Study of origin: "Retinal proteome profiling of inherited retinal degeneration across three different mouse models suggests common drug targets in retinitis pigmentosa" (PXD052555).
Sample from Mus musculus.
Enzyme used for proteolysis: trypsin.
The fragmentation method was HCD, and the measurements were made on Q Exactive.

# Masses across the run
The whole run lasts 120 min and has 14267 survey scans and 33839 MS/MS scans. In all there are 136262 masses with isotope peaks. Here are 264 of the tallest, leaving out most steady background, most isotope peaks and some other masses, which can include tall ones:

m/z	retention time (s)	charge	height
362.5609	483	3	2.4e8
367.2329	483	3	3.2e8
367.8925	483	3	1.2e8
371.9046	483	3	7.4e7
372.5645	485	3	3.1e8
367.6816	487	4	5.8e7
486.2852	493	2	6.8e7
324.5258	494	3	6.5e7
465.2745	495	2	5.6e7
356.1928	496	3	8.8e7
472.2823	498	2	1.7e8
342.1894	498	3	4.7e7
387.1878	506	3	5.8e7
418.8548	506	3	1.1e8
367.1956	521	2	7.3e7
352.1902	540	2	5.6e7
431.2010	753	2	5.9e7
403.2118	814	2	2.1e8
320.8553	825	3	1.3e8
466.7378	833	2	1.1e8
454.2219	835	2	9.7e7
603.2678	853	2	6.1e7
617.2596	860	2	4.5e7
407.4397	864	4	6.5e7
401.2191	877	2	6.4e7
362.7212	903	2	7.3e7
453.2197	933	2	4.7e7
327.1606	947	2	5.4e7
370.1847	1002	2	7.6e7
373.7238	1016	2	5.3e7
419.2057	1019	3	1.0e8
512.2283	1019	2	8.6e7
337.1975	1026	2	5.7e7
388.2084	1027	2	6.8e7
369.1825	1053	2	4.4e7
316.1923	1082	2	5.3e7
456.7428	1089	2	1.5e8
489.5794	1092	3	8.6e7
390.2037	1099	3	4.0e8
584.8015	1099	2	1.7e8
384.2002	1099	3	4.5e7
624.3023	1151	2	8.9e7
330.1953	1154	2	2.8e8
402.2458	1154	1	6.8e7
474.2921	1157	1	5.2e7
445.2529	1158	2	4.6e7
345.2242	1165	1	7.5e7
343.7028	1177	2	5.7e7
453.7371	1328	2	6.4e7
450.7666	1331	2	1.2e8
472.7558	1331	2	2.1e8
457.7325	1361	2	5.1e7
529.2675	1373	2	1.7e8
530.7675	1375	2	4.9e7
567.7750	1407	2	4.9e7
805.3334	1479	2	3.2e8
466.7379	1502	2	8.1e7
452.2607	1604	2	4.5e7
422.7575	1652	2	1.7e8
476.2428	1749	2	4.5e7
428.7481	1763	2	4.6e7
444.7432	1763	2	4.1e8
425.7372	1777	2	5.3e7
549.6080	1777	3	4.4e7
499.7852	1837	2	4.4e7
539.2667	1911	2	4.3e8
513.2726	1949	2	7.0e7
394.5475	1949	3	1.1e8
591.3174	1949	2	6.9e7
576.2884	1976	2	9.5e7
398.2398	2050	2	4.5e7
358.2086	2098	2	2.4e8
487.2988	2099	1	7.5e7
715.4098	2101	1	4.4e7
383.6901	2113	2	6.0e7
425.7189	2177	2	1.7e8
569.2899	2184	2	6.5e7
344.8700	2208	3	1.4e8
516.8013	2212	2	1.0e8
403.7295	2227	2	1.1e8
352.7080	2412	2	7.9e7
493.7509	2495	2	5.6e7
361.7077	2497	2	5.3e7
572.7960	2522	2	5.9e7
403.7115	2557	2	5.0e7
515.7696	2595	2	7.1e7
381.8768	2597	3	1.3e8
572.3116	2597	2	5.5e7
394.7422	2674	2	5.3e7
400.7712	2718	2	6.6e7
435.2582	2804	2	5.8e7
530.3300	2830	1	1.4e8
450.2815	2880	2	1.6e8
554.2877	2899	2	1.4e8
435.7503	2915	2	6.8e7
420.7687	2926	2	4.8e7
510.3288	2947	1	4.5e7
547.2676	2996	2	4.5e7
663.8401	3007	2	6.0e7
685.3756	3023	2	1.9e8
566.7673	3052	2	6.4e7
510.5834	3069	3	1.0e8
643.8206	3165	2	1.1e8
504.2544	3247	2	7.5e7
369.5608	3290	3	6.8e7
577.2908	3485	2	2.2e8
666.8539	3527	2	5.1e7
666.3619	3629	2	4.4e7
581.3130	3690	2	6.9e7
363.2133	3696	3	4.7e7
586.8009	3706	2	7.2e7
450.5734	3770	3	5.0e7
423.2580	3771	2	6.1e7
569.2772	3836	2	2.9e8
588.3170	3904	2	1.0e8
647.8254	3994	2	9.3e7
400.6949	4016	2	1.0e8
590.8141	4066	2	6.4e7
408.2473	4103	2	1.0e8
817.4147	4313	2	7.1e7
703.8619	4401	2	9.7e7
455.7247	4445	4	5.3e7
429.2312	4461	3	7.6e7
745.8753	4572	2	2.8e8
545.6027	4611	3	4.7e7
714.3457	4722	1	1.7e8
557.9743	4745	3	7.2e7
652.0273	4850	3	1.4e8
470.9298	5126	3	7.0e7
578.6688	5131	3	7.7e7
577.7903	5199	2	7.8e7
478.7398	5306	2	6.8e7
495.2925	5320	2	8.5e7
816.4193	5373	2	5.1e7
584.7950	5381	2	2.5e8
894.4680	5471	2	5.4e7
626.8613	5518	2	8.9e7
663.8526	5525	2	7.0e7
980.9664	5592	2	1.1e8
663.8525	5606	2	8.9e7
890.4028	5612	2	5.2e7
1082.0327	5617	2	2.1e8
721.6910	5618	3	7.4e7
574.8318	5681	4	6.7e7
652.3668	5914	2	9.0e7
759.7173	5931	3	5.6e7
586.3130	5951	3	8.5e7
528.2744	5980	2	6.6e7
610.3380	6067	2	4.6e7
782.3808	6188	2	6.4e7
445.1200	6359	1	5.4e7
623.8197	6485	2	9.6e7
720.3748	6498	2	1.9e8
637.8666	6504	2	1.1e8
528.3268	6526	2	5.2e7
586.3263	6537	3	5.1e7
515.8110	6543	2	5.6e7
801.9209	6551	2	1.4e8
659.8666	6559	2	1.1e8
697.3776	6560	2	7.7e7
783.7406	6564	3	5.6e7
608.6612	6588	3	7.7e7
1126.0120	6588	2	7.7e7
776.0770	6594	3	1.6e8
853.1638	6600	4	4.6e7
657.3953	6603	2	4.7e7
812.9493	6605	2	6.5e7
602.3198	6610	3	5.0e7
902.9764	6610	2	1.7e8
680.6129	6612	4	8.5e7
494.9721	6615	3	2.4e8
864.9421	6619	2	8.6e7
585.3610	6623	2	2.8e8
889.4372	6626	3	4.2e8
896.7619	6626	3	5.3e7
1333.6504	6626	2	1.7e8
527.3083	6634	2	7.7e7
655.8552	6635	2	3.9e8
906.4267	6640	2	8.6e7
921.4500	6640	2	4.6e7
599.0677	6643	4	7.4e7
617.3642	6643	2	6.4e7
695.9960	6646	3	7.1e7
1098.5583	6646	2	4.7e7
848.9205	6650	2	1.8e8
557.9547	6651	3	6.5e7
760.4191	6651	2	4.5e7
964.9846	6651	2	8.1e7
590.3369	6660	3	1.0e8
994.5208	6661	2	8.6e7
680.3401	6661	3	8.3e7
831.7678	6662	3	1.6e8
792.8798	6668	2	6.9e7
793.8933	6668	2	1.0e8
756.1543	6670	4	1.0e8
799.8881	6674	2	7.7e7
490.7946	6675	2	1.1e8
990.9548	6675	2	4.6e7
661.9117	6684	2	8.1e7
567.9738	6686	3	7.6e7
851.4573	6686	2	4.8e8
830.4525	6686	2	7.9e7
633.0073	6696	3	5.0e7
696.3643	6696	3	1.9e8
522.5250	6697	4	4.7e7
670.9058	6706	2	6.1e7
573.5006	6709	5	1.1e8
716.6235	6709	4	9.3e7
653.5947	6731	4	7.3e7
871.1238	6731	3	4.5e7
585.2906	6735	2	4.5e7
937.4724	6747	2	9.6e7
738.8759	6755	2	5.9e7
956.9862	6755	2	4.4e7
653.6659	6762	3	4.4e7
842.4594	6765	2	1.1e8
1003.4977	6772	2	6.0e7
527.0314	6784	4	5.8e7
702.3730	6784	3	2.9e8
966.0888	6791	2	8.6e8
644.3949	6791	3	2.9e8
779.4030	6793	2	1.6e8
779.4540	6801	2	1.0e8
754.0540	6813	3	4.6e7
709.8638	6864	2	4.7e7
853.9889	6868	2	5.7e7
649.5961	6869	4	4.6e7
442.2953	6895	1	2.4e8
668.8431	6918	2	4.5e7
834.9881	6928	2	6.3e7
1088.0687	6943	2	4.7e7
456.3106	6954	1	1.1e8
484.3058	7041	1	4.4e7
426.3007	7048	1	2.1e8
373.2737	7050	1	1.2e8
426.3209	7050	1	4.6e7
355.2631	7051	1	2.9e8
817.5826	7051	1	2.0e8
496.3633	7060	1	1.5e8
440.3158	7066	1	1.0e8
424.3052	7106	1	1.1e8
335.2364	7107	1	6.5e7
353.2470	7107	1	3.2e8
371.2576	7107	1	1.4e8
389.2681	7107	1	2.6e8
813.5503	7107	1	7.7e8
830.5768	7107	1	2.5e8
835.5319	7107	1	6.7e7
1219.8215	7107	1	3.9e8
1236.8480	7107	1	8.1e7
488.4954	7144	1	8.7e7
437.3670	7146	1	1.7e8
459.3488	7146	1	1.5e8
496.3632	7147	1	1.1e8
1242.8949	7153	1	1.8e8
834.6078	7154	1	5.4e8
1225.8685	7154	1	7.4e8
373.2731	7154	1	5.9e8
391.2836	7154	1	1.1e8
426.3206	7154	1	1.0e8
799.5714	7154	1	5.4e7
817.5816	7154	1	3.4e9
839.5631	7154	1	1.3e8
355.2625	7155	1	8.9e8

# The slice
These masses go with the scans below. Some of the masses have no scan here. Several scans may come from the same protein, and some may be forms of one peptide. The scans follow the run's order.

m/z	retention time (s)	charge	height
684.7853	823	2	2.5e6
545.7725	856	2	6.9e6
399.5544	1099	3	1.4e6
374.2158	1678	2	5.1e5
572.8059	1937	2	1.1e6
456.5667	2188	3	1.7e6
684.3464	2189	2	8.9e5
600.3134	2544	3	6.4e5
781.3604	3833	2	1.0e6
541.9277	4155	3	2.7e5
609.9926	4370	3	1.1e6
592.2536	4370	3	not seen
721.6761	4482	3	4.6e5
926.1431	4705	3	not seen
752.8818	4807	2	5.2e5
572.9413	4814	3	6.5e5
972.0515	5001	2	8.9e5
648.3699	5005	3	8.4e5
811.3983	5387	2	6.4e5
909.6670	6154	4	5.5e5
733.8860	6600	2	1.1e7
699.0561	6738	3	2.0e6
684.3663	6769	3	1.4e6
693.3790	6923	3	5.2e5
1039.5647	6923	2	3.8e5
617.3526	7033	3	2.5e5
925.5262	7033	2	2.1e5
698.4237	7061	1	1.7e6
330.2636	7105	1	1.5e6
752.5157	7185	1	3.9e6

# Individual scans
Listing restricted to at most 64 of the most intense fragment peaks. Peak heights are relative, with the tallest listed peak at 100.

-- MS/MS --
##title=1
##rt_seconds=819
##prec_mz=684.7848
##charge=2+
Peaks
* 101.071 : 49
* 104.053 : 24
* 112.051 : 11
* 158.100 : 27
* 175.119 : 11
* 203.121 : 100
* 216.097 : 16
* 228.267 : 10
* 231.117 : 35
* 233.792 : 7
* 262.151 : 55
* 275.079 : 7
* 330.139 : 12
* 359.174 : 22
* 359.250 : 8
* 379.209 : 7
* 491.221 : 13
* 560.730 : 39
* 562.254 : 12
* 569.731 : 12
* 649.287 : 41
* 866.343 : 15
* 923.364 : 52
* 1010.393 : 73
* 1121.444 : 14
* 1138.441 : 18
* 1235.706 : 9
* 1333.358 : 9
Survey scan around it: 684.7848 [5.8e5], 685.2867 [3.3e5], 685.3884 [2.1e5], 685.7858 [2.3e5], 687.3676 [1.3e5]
Candidate peptides:
1. MVQSGGC[Carbamidomethyl]SANDSR	99%
Fragment annotation:
mz,ion
101.071,Q immonium
104.053,M immonium
175.119,y1
203.121,a2
216.097,int QS
231.117,b2
262.151,y2
275.079,int GGC[Carbamidomethyl]
330.139,int QSGG
359.174,b3
491.221,y4
560.730,y11-H2O++
562.254,y5
569.731,y11++
649.287,y6
866.343,y8
923.364,y9
1010.393,y10
1121.444,y11-NH3
1138.441,y11

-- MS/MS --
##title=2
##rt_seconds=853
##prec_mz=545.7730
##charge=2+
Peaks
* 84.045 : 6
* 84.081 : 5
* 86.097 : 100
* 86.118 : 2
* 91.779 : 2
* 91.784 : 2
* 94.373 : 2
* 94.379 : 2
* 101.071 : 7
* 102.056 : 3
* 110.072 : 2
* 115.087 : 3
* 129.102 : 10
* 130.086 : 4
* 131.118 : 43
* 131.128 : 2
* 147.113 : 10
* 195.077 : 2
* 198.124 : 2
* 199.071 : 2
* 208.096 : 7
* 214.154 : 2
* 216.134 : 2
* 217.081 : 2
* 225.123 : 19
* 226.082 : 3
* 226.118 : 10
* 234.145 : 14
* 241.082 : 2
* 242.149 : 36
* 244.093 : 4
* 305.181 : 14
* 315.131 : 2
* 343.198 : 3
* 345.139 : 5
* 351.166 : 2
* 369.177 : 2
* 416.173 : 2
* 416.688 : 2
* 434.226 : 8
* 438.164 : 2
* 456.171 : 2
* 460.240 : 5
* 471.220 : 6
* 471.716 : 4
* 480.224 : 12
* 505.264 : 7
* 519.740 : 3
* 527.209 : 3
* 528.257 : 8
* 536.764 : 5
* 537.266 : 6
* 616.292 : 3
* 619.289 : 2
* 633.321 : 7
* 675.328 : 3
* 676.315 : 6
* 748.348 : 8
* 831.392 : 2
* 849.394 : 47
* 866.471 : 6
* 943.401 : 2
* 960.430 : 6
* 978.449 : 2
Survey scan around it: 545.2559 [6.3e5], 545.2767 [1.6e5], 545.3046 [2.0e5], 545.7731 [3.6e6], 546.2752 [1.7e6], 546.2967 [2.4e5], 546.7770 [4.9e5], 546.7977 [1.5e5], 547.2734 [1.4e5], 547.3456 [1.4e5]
Candidate peptides:
1. LQTDQAEASK	99%
Fragment annotation:
mz,ion
84.045,E-H2O immonium
84.081,K-NH3 immonium
86.097,L/I immonium
101.071,Q immonium
102.056,E immonium
129.102,y1-H2O
130.086,y1-NH3
147.113,y1
199.071,int TD-H2O
214.154,a2
216.134,y2-H2O
217.081,int TD
225.123,b2-NH3
234.145,y2
242.149,b2
244.093,int DQ
305.181,y3
315.131,int DQA
343.198,b3
345.139,int QTD
416.688,y8-NH3++
434.226,y4
480.224,y9-H2O++
505.264,y5
536.764,precursor-H2O++
537.266,precursor-H2O++ isotope
616.292,y6-NH3
633.321,y6
748.348,y7
831.392,y8-H2O
849.394,y8
960.430,y9-NH3

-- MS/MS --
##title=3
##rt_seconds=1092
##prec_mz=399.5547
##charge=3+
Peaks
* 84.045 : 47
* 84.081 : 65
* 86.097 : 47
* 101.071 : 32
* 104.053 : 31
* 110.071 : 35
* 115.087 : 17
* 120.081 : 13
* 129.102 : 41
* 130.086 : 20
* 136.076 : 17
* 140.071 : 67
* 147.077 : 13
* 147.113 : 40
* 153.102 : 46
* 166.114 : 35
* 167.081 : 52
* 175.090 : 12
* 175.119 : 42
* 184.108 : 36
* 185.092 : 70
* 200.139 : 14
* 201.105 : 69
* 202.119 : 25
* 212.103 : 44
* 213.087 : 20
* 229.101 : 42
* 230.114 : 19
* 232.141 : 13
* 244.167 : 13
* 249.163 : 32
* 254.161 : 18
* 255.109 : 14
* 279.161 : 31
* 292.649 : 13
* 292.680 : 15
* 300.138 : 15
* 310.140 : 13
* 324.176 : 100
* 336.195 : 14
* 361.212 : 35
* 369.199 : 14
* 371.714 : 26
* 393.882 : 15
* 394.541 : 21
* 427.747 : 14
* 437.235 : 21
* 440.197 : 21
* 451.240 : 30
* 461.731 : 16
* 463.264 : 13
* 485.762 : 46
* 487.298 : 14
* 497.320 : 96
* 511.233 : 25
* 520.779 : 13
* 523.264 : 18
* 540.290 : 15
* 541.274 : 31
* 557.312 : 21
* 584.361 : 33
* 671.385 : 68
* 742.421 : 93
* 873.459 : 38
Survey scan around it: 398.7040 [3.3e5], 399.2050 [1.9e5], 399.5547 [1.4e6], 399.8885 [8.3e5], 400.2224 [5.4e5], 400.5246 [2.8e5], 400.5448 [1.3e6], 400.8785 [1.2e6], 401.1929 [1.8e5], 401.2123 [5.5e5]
Candidate peptides:
1. DRAPTVPERR	99%
Fragment annotation:
mz,ion
84.045,E-H2O immonium
166.114,y2++
175.119,y1
212.103,b4-NH3++
255.109,b2-NH3
279.161,y4++
361.212,y9+++
369.199,b7++
393.882,precursor-NH3+++
427.747,y7++
463.264,y8++
523.264,b5-H2O
540.290,y4-NH3
541.274,b5
557.312,y4

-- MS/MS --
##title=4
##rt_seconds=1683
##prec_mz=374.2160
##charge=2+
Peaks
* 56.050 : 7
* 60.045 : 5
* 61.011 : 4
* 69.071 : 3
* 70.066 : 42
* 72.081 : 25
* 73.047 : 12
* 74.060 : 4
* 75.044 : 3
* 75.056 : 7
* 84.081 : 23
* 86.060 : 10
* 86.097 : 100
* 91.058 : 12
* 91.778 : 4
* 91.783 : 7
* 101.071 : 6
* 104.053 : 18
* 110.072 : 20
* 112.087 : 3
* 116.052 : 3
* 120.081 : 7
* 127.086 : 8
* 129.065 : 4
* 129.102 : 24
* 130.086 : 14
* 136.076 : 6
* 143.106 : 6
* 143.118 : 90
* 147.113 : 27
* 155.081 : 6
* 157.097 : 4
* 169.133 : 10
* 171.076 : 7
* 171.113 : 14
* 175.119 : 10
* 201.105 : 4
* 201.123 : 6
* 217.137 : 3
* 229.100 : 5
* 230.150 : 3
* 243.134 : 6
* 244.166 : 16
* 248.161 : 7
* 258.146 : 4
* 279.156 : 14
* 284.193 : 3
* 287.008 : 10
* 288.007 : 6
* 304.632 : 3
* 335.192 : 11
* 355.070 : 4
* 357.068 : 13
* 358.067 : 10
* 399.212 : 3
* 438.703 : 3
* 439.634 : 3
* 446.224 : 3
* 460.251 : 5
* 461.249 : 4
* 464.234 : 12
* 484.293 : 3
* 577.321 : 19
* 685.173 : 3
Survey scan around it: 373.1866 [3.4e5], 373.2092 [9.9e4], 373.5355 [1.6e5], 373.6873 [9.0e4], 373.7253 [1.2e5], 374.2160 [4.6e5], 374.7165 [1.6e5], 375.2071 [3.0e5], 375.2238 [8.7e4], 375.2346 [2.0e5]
Candidate peptides:
1. GILESTK	98%
Fragment annotation:
mz,ion
60.045,S immonium
74.060,T immonium
84.081,K-NH3 immonium
86.097,L/I immonium
129.102,y1-H2O
130.086,y1-NH3
143.118,a2
147.113,y1
171.113,b2
230.150,y2-H2O
243.134,int LE
248.161,y2
284.193,b3
335.192,y3
446.224,y4-H2O
464.234,y4
577.321,y5

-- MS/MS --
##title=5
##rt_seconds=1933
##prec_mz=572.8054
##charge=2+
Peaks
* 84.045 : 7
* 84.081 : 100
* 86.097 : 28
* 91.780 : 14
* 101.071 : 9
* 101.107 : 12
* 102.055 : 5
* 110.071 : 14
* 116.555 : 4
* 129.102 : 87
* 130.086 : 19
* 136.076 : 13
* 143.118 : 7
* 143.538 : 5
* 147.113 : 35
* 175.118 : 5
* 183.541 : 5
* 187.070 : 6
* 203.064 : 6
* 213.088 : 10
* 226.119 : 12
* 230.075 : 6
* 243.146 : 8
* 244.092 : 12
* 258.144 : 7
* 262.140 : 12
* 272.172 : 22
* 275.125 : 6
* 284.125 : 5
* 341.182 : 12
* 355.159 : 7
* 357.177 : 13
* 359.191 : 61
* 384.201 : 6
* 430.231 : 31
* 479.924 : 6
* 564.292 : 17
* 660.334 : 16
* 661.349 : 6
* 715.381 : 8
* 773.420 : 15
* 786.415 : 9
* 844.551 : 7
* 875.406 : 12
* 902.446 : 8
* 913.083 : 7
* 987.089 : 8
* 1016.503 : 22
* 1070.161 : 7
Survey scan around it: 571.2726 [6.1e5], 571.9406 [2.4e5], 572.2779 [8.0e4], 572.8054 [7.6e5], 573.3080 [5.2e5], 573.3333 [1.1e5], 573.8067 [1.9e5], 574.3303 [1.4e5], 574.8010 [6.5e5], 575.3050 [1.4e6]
Candidate peptides:
1. KNEIMVAPDK	99%
Fragment annotation:
mz,ion
84.045,E-H2O immonium
84.081,K-NH3 immonium
86.097,L/I immonium
101.107,a1
102.055,E immonium
129.102,y1-H2O
130.086,y1-NH3
147.113,y1
213.088,int PD
226.119,b2-NH3
243.146,b2
244.092,int NE
262.140,y2
284.125,int APD
341.182,y3-H2O
355.159,b3-NH3
357.177,int NEI
359.191,y3
430.231,y4
564.292,precursor-NH3++
660.334,y6
715.381,b6
773.420,y7
786.415,b7
1016.503,y9

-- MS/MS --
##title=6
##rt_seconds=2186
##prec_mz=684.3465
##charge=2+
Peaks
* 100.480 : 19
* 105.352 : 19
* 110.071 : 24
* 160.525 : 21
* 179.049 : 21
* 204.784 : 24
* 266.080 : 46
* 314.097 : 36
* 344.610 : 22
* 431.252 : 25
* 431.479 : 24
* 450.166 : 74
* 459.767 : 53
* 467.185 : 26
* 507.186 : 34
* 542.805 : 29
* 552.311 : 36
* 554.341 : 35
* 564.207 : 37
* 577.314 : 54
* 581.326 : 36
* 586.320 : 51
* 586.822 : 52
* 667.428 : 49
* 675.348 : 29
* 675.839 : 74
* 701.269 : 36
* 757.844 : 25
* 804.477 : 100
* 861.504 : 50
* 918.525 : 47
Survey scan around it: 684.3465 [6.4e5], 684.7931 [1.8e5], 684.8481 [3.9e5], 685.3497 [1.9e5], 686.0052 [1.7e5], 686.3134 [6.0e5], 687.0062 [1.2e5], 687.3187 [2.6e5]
Candidate peptides:
1. RVLGQLHGGPSSC[Carbamidomethyl]	99%
Fragment annotation:
mz,ion
110.071,H immonium
179.049,y1
266.080,y2
431.252,b8++
450.166,y4
459.767,b9++
507.186,y5
542.805,b11-H2O++
554.341,b5
564.207,y6
586.320,b12-H2O++
586.822,b12-H2O++ isotope
667.428,b6
675.839,precursor-NH3++
701.269,y7
804.477,b7
861.504,b8
918.525,b9

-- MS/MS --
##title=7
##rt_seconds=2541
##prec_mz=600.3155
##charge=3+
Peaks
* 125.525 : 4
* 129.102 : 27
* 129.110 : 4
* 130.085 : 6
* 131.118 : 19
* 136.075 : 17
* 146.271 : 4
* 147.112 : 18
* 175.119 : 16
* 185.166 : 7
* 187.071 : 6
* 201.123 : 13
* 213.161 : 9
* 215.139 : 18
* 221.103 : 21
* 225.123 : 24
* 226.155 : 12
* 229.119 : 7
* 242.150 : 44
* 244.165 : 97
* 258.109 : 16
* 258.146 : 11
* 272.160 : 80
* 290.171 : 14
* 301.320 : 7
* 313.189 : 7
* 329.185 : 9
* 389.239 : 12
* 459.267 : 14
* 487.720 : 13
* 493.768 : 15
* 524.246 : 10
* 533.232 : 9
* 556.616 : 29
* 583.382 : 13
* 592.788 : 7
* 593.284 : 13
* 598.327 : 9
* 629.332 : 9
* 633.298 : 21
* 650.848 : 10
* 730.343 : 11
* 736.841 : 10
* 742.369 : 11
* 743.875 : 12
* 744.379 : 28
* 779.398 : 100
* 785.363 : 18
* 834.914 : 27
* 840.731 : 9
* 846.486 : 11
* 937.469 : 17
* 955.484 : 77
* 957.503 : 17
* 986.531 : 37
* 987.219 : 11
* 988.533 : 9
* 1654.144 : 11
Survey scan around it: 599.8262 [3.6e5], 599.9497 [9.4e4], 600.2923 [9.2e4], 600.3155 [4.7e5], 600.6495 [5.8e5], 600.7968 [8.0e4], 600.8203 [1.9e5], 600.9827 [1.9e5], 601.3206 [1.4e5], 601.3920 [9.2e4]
Candidate peptides:
1. IQAGEVSQPSREQLEK	90%
Fragment annotation:
mz,ion
129.102,y1-H2O
130.085,y1-NH3
147.112,y1
225.123,b2-NH3
242.150,b2
258.109,int AGE
258.146,y2-H2O
313.189,b3
389.239,y3
493.768,y8++
592.788,y10-NH3++
598.327,b6
633.298,b12-NH3++
650.848,y11++
743.875,y13++
779.398,y14++
834.914,y15-NH3++
986.531,y8

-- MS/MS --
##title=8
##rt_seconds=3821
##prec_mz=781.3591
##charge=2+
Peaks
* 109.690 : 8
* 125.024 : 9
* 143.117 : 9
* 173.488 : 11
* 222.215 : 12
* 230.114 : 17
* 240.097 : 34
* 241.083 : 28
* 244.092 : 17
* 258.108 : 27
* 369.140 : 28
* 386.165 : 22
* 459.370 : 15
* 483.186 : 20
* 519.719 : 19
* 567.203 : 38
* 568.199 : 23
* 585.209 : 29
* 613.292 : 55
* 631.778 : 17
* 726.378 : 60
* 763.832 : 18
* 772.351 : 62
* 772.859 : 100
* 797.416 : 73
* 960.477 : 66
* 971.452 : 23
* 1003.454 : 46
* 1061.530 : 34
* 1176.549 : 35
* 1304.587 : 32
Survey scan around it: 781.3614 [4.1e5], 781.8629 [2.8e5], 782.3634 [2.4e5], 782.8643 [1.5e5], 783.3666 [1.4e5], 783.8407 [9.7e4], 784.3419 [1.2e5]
Candidate peptides:
1. QEQDTYALSSYTR	99%
Fragment annotation:
mz,ion
230.114,a2
240.097,b2-H2O
241.083,b2-NH3
244.092,int QD
258.108,b2
369.140,b3-NH3
386.165,b3
483.186,b4-H2O
585.209,b5-NH3
613.292,y5
726.378,y6
772.351,precursor-H2O++
772.859,precursor-H2O++ isotope
797.416,y7
960.477,y8
1061.530,y9
1176.549,y10

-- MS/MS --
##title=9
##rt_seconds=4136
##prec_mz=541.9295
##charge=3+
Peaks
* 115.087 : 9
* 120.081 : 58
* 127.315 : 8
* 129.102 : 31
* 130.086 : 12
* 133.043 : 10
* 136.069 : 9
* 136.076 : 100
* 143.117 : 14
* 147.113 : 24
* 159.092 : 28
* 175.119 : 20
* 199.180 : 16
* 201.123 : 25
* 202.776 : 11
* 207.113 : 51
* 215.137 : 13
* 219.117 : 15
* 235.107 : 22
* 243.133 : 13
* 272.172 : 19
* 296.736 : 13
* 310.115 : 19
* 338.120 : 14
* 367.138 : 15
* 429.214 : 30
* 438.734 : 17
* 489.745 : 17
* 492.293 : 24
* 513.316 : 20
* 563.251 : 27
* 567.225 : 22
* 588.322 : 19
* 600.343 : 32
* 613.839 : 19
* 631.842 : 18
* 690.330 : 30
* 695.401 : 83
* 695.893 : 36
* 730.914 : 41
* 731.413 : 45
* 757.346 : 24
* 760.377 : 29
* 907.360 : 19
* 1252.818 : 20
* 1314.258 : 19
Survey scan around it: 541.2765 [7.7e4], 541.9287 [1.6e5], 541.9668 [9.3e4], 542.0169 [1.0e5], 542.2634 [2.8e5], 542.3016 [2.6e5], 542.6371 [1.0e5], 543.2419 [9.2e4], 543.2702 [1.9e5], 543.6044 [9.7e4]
Candidate peptides:
1. [Carbamidomethyl]-DHGPVFGPC[Carbamidomethyl]SQLPR	45%
2. DH[Carbamidomethyl]GPVFGPC[Carbamidomethyl]SQLPR	25%
The doubt is over which residue is modified.
Fragment annotation (best match):
mz,ion
120.081,F immonium
133.043,C(cam) immonium
175.119,y1
272.172,y2
310.115,b2
367.138,b3
429.214,y7++
513.316,y4
563.251,b5
600.343,y5
760.377,y6

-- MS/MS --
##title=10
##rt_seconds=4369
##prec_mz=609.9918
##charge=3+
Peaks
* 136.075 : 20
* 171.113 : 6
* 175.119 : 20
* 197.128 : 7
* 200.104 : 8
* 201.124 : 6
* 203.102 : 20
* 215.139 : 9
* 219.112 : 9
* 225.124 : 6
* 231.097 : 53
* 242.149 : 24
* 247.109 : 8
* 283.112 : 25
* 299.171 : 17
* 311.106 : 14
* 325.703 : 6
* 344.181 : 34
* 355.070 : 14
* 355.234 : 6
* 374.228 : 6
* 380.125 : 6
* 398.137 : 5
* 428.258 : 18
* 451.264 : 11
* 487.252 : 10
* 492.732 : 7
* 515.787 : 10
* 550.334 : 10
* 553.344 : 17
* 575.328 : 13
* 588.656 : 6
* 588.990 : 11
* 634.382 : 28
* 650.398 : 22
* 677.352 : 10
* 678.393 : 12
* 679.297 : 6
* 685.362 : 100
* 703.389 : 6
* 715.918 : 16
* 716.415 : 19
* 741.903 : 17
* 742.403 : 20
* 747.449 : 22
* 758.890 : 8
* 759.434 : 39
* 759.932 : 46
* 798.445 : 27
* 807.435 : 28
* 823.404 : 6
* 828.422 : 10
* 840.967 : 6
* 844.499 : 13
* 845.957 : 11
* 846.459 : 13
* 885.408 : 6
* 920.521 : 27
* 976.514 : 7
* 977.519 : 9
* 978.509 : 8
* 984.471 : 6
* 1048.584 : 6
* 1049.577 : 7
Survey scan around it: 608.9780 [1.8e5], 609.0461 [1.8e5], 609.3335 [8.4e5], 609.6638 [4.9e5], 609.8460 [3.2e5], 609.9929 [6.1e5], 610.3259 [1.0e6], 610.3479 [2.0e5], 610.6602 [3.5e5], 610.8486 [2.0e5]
Candidate peptides:
1. M[Oxidation]YSYPARVPPPPPIAR	99%
Fragment annotation:
mz,ion
136.075,Y immonium
175.119,y1
247.109,b2-CH4SO
283.112,a2
311.106,b2
325.703,y6++
374.228,y7++
380.125,b3-H2O
398.137,b3
492.732,b8++
550.334,y10++
553.344,y5
588.656,precursor-CH4SO+++
588.990,precursor-CH4SO+++ isotope
634.382,y12++
650.398,y6
715.918,y13++
716.415,y13++ isotope
747.449,y7
759.434,y14++
759.932,y14++ isotope
840.967,y15++
844.499,y8
984.471,b8
Probable second peptide in the scan: VAQLEQVYIR, charge 2, m/z 609.85; its peaks: b2 171.113, b3 299.171, y3 451.264, y5 678.393, y6 807.435, y7 920.521, y8 1048.584

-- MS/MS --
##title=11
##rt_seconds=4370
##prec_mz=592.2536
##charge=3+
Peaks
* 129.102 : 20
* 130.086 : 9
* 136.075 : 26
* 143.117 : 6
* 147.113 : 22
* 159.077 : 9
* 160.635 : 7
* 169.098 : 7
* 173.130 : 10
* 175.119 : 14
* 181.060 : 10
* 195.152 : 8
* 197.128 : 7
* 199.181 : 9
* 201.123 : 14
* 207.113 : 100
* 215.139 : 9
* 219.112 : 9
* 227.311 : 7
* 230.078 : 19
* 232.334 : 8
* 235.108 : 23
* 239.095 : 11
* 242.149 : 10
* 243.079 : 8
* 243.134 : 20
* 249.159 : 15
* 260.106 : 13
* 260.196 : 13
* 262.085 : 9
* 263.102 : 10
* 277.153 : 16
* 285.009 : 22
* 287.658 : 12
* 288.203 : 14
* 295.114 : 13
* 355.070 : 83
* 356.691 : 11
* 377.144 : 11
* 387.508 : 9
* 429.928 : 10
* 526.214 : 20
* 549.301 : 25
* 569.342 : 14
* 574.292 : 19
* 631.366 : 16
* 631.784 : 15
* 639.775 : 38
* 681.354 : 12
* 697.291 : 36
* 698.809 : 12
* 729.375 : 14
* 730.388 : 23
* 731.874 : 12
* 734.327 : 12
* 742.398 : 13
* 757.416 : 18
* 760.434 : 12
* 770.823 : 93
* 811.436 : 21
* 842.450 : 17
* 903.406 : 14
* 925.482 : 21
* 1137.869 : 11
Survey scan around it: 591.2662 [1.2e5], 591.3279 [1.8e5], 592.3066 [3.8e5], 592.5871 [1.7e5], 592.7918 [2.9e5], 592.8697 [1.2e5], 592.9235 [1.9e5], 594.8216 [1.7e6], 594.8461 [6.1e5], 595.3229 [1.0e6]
Candidate peptides:
1. SFFDNISC[Carbamidomethyl]DDNRER	90%
Fragment annotation:
mz,ion
175.119,y1
207.113,a2
235.108,b2
287.658,y4++
377.144,int FDN
526.214,y8++
639.775,y10++
697.291,y11++
770.823,y12++

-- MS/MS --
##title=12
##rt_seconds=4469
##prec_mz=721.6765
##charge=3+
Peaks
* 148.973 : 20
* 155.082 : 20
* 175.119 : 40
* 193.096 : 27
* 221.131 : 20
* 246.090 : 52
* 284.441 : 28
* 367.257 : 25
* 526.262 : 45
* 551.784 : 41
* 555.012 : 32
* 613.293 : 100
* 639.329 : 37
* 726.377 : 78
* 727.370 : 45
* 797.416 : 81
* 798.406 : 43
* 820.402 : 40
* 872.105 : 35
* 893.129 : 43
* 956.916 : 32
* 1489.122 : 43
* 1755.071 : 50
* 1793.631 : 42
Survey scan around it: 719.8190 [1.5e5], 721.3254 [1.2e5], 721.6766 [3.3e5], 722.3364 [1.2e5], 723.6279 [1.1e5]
Against scan 8, the neutral mass is about 601.30 Da heavier. Shared peaks include scan 8's y5, y6 and y7.
Candidate peptides:
1. MNISRQEQDTYALSSYTR	90%
Fragment annotation:
mz,ion
175.119,y1
246.090,b2
526.262,y4
613.293,y5
726.377,y6
797.416,y7

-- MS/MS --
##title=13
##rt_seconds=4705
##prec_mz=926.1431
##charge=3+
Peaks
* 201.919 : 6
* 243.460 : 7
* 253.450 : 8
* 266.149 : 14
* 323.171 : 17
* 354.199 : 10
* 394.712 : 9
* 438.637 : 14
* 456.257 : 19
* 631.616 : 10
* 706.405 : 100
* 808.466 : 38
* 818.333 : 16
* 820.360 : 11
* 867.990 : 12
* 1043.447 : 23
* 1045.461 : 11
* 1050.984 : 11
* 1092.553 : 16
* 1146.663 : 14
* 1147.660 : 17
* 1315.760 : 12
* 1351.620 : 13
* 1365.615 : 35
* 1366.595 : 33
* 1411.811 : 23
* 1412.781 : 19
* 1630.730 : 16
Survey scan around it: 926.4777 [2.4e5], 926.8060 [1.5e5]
Candidate peptides:
1. YSEATEHPGAPPQPPAPLQPALAPPSR	60%
Fragment annotation:
mz,ion
266.149,int APP
323.171,int PPQ
456.257,y4
706.405,y14++
808.466,y8
818.333,b7
1043.447,b10
1146.663,y11
1147.660,y11 isotope
1365.615,b13
1411.811,y14
1630.730,b16

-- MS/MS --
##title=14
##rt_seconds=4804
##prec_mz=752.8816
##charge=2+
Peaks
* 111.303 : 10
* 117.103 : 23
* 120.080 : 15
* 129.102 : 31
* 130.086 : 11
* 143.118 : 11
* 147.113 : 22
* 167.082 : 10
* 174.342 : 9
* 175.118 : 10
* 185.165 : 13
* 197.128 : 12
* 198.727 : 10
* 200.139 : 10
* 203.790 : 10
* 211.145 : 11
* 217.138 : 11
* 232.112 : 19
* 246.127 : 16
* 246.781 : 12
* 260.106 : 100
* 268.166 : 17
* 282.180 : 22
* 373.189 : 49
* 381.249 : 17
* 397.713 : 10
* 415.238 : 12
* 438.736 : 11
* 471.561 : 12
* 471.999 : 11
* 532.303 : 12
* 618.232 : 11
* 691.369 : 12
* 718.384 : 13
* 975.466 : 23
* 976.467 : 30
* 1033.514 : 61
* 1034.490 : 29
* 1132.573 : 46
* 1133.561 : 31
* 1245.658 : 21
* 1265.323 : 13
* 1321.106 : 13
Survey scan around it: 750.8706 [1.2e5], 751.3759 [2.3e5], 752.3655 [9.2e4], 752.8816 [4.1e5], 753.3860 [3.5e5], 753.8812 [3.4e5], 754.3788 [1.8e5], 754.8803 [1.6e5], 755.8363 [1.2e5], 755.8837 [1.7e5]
Candidate peptides:
1. VC[Carbamidomethyl]IVGSGNWGSAVAK	99%
Fragment annotation:
mz,ion
129.102,y1-H2O
130.086,y1-NH3
147.113,y1
200.139,y2-H2O
232.112,a2
260.106,b2
373.189,b3
532.303,y6
718.384,y7
976.467,y10
1033.514,y11
1132.573,y12
1245.658,y13

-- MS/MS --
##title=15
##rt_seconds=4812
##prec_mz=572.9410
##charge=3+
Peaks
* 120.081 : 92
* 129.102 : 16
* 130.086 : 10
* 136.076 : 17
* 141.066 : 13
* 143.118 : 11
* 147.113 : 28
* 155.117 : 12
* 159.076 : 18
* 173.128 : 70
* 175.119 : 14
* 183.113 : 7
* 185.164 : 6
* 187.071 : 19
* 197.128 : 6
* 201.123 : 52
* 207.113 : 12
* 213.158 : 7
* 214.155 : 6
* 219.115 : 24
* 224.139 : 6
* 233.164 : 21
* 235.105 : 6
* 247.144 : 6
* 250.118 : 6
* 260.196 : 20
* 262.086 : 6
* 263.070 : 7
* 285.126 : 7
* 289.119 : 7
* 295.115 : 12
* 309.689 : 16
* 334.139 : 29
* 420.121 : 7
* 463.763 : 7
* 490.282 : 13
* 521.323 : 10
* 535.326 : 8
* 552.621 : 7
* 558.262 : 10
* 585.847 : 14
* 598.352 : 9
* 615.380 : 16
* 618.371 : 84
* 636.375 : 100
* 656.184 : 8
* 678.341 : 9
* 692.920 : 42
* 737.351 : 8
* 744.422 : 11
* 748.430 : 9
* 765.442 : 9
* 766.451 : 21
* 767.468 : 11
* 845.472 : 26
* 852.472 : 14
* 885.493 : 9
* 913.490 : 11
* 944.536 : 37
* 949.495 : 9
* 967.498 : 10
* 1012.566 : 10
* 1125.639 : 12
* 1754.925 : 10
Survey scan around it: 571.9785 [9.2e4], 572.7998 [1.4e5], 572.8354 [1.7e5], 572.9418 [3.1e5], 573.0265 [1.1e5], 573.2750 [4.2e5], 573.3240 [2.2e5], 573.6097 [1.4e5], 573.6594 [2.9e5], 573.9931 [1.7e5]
Candidate peptides:
1. M[Oxidation]VDM[Oxidation]LQDSFPARFK	99%
Fragment annotation:
mz,ion
120.081,F immonium
129.102,y1-H2O
130.086,y1-NH3
147.113,y1
183.113,b2-CH4SO
219.115,a2
309.689,y5++
334.139,a3
521.323,y4
558.262,b5-CH4SO
618.371,y5
678.341,y11++
765.442,y6
852.472,y7
949.495,y8-H2O
967.498,y8
Probable second peptide in the scan: TVVTEAGNLLK, charge 2, m/z 572.83; its peaks: b2 201.123, y2 260.196, y6 615.380, y7 744.422, y8 845.472, y9 944.536

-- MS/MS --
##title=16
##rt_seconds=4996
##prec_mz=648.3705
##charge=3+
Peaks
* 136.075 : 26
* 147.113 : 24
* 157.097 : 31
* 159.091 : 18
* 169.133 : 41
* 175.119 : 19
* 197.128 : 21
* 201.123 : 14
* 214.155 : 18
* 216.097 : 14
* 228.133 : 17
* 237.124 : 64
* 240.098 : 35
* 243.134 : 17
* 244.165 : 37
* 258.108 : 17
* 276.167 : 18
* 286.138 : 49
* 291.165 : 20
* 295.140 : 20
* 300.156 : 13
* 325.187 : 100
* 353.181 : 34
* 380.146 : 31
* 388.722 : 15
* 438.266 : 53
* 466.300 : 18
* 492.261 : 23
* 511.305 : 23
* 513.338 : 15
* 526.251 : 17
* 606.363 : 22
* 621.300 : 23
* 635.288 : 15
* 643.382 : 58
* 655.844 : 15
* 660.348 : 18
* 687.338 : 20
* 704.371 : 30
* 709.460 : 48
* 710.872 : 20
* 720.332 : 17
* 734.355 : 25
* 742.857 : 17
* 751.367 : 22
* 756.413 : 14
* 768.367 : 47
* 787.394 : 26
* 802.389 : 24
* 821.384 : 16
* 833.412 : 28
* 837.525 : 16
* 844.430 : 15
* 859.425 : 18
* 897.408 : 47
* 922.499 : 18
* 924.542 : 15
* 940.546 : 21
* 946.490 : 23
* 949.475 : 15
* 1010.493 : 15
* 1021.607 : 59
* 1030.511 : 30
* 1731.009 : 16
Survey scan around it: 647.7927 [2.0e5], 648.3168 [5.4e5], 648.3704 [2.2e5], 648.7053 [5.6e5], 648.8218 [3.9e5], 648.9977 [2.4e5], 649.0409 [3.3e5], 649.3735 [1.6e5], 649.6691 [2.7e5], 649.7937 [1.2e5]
Candidate peptides:
1. PVQIPATSQPSQPVLGVPK	99%
Fragment annotation:
mz,ion
147.113,y1
169.133,a2
197.128,b2
244.165,y2
325.187,b3
466.300,int PVLGV
511.305,y10++
513.338,y5
606.363,b6
709.460,y7
837.525,y8
922.499,b9
924.542,y9
1021.607,y10

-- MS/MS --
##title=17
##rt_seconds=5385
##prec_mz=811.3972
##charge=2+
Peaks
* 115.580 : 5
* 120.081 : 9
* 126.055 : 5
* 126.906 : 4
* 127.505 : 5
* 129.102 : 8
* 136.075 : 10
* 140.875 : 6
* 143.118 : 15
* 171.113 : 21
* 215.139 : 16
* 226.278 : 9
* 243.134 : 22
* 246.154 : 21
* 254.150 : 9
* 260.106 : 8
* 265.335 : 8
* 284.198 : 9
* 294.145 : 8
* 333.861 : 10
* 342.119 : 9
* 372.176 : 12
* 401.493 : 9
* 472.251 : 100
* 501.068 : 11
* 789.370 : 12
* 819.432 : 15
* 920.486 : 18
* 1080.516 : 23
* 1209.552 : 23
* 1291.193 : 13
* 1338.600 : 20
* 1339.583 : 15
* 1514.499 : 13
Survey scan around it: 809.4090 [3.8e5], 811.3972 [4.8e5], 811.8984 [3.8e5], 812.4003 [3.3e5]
Candidate peptides:
1. AVLEEC[Carbamidomethyl]TSFIPEAR	99%
Fragment annotation:
mz,ion
120.081,F immonium
143.118,a2
171.113,b2
215.139,int LE-CO
243.134,int LE
246.154,y2
284.198,b3
372.176,int LEE
472.251,y4
819.432,y7
920.486,y8
1080.516,y9
1209.552,y10
1338.600,y11

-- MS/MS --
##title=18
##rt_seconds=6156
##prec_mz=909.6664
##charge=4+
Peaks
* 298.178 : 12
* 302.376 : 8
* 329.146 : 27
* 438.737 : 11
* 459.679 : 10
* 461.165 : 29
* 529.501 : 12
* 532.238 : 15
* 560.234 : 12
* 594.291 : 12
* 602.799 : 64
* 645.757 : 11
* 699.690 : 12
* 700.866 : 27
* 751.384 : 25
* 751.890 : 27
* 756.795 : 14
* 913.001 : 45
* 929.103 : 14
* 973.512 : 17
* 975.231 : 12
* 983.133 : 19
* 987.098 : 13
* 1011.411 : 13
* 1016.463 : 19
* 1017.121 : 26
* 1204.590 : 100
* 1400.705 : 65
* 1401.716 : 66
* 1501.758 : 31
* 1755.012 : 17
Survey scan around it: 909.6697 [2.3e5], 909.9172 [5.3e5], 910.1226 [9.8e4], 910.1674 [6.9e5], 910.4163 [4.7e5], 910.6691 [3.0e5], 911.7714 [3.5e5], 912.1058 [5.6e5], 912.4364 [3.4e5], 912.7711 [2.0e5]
Candidate peptides:
1. AAADLM[Oxidation]TYC[Carbamidomethyl]DAHAC[Carbamidomethyl]EDPLITPVPTSENPFREK	60%
Fragment annotation:
mz,ion
298.178,int TPV
329.146,b4
594.291,y10-NH3++
602.799,y10++
700.866,y12++
751.384,y13++
751.890,y13++ isotope
913.001,y16++
1011.411,b18++
1016.463,y26+++
1204.590,y10
1400.705,y12
1401.716,y12 isotope
1501.758,y13

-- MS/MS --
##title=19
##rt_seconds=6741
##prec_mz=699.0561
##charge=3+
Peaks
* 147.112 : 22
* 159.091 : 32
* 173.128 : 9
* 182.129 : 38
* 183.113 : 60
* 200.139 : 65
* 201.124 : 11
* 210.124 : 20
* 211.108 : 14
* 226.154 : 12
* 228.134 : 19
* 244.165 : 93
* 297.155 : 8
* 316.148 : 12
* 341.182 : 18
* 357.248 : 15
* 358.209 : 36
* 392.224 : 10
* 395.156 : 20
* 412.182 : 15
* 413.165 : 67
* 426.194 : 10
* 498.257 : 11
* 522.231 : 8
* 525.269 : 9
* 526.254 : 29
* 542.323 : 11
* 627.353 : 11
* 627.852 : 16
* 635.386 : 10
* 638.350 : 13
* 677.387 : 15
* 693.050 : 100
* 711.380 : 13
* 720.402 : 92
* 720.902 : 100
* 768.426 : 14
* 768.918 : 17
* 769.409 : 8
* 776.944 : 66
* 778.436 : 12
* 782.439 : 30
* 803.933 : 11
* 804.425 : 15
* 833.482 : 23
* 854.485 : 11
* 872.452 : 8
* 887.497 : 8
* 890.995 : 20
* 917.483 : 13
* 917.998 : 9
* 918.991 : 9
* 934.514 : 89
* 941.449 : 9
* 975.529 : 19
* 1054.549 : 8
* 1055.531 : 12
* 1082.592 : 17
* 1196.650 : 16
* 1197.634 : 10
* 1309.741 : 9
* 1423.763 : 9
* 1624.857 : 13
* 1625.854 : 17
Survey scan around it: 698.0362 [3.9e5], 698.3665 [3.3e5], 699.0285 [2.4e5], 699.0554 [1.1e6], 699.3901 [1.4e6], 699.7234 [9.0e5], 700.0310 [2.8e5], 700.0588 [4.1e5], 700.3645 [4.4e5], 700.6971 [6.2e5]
Candidate peptides:
1. QVSDLISVLREANQAINPK	99%
Fragment annotation:
mz,ion
147.112,y1
173.128,int IS-CO
183.113,int IS-H2O
200.139,a2
201.124,int IS
210.124,b2-H2O
211.108,b2-NH3
226.154,y2-H2O
228.134,b2
244.165,y2
297.155,b3-H2O
316.148,int SDL
341.182,y3-NH3
358.209,y3
412.182,b4-H2O
413.165,b4-NH3
525.269,b5-H2O
526.254,b5-NH3
542.323,y5
627.353,y11++
627.852,y11++ isotope
638.350,b6-H2O
693.050,precursor-H2O+++
720.402,y13++
720.902,y13++ isotope
776.944,y14++
803.933,b15-H2O++
804.425,b15-NH3++
833.482,y15++
890.995,y16++
917.483,b17-H2O++
934.514,y17++
975.529,y18-NH3++
1624.857,b15
1625.854,b15 isotope

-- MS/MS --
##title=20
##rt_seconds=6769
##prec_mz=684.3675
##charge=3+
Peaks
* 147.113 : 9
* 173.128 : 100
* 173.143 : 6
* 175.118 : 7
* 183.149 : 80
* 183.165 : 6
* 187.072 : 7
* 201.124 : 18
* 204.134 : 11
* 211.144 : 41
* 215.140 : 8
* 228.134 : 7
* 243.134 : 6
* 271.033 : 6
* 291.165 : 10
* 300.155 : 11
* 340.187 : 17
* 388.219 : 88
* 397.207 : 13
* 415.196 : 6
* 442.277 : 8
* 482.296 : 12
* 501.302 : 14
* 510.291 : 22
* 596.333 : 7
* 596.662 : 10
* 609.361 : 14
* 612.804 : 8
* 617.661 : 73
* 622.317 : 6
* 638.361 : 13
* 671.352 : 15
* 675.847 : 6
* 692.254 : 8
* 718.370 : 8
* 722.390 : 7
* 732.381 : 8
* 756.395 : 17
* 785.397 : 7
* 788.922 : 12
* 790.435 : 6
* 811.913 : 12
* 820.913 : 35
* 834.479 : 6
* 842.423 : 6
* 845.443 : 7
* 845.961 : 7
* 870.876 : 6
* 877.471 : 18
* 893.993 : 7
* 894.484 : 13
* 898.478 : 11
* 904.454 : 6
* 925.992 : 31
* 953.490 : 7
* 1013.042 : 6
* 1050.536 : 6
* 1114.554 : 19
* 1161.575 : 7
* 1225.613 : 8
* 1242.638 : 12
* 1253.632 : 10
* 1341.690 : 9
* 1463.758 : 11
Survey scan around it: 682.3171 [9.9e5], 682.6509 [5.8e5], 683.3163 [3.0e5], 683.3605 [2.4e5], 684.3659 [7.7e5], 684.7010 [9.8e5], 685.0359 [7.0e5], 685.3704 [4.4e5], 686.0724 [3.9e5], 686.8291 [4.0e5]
Candidate peptides:
1. SIPLEGLVQSELM[Oxidation]HLPSGK	99%
Fragment annotation:
mz,ion
147.113,y1
173.128,a2
183.149,int IP-CO
187.072,int EG
201.124,b2
204.134,y2
211.144,int IP
215.140,int LE-CO
228.134,int VQ
243.134,int LE
291.165,y3
300.155,int LEG
340.187,int PLE
388.219,y4
397.207,int PLEG
501.302,y5
510.291,int PLEGL
609.361,int PLEGLV
612.804,y11-H2O++
617.661,y17+++
638.361,y6
671.352,y12++
756.395,y14++
785.397,y7
788.922,y15-CH4SO++
811.913,y15-H2O++
820.913,y15++
834.479,y8-CH4SO
877.471,y16++
893.993,y17-CH4SO++
898.478,y8
925.992,y17++
1114.554,y10
1341.690,y12

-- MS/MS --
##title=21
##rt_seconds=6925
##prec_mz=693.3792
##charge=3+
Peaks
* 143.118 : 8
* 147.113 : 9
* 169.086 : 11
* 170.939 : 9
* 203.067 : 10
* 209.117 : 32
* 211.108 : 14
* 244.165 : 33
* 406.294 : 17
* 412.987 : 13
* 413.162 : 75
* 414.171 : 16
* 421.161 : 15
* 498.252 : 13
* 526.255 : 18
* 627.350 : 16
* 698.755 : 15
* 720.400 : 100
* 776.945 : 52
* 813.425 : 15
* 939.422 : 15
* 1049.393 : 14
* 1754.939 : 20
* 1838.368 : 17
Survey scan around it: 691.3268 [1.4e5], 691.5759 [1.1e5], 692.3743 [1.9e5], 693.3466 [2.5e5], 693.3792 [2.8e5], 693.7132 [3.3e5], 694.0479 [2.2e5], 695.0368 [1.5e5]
Relative to scan 19, this peptide measures about 17.03 Da lighter. Shared peaks include scan 19's y1, y2, y11++, y13++ and y14++. Moved by the same mass: scan 19's b2 to 211.108.
Candidate peptides:
1. [Gln->pyro-Glu]-QVSDLISVLREANQAINPK	90%
Fragment annotation:
mz,ion
147.113,y1
203.067,int SD
211.108,b2
244.165,y2
413.162,b4
498.252,a5
526.255,b5
627.350,y11++
720.400,y13++
776.945,y14++

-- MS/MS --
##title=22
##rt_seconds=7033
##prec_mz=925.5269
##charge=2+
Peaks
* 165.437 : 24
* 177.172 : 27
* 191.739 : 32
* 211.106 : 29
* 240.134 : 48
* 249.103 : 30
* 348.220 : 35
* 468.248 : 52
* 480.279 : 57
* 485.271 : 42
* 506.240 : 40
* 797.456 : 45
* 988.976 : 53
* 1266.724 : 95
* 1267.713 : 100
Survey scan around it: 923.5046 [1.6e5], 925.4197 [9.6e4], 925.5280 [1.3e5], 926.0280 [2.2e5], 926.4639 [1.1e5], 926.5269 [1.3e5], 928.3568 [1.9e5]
Candidate peptides:
1. VSALNVLQDLGLFGLYK	90%
Fragment annotation:
mz,ion
240.134,b3-H2O
468.248,b5-NH3
480.279,y4
485.271,b5
797.456,y7
1266.724,y11

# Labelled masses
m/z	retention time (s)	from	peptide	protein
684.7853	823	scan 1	MVQSGGC[Carbamidomethyl]SANDSR	Cadps
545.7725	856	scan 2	LQTDQAEASK	Cadps
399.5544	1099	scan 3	DRAPTVPERR	Map6
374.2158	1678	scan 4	GILESTK	Naxd
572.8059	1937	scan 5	KNEIMVAPDK	Dynlrb1
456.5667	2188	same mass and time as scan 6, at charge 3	RVLGQLHGGPSSC[Carbamidomethyl]	Protease 1 (P15636) of Achromobacter lyticus, a contaminant
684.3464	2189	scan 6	RVLGQLHGGPSSC[Carbamidomethyl]	Protease 1 (P15636) of Achromobacter lyticus, a contaminant
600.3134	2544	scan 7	IQAGEVSQPSREQLEK	Pym1
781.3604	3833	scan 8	QEQDTYALSSYTR	Acat1
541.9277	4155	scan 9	[Carbamidomethyl]-DHGPVFGPC[Carbamidomethyl]SQLPR (only a guess)	Rlbp1, if the peptide is right
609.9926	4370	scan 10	M[Oxidation]YSYPARVPPPPPIAR	Hnrnpc
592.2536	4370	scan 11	SFFDNISC[Carbamidomethyl]DDNRER	Lsm14a
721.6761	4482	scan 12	MNISRQEQDTYALSSYTR	Acat1
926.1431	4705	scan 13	YSEATEHPGAPPQPPAPLQPALAPPSR (uncertain)	Map6, if the peptide is right
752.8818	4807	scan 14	VC[Carbamidomethyl]IVGSGNWGSAVAK	Gpd1l
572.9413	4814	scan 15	M[Oxidation]VDM[Oxidation]LQDSFPARFK	Rlbp1
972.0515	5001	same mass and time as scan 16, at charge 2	PVQIPATSQPSQPVLGVPK	Map6
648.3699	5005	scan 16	PVQIPATSQPSQPVLGVPK	Map6
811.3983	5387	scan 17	AVLEEC[Carbamidomethyl]TSFIPEAR	Cmpk2
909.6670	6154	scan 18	AAADLM[Oxidation]TYC[Carbamidomethyl]DAHAC[Carbamidomethyl]EDPLITPVPTSENPFREK (uncertain)	Gng3, if the peptide is right
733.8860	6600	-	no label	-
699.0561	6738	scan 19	QVSDLISVLREANQAINPK	Ddx5
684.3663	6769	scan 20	SIPLEGLVQSELM[Oxidation]HLPSGK	Farsa
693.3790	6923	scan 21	[Gln->pyro-Glu]-QVSDLISVLREANQAINPK	Ddx5
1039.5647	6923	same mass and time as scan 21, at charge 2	[Gln->pyro-Glu]-QVSDLISVLREANQAINPK	Ddx5
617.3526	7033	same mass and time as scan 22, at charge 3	VSALNVLQDLGLFGLYK	Slc25a12
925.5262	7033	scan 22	VSALNVLQDLGLFGLYK	Slc25a12
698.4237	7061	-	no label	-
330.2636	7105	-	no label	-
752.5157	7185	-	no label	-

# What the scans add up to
- Scans 1 and 2: 2 peptides of Calcium-dependent secretion activator 1 (Cadps, Q80TJ1). These scans cover residues 194-206 and 429-438 of its 1355 residues.
- Scans 3 and 16: 2 peptides of Microtubule-associated protein 6 (Map6, Q7TSJ2). These scans cover residues 175-193 and 729-738 of its 906 residues. Scan 13 may belong here too.
- Scans 8 and 12: 2 peptides of Acetyl-CoA acetyltransferase, mitochondrial (Acat1, Q8QZT1). These scans cover residues 201-218 of its 424 residues.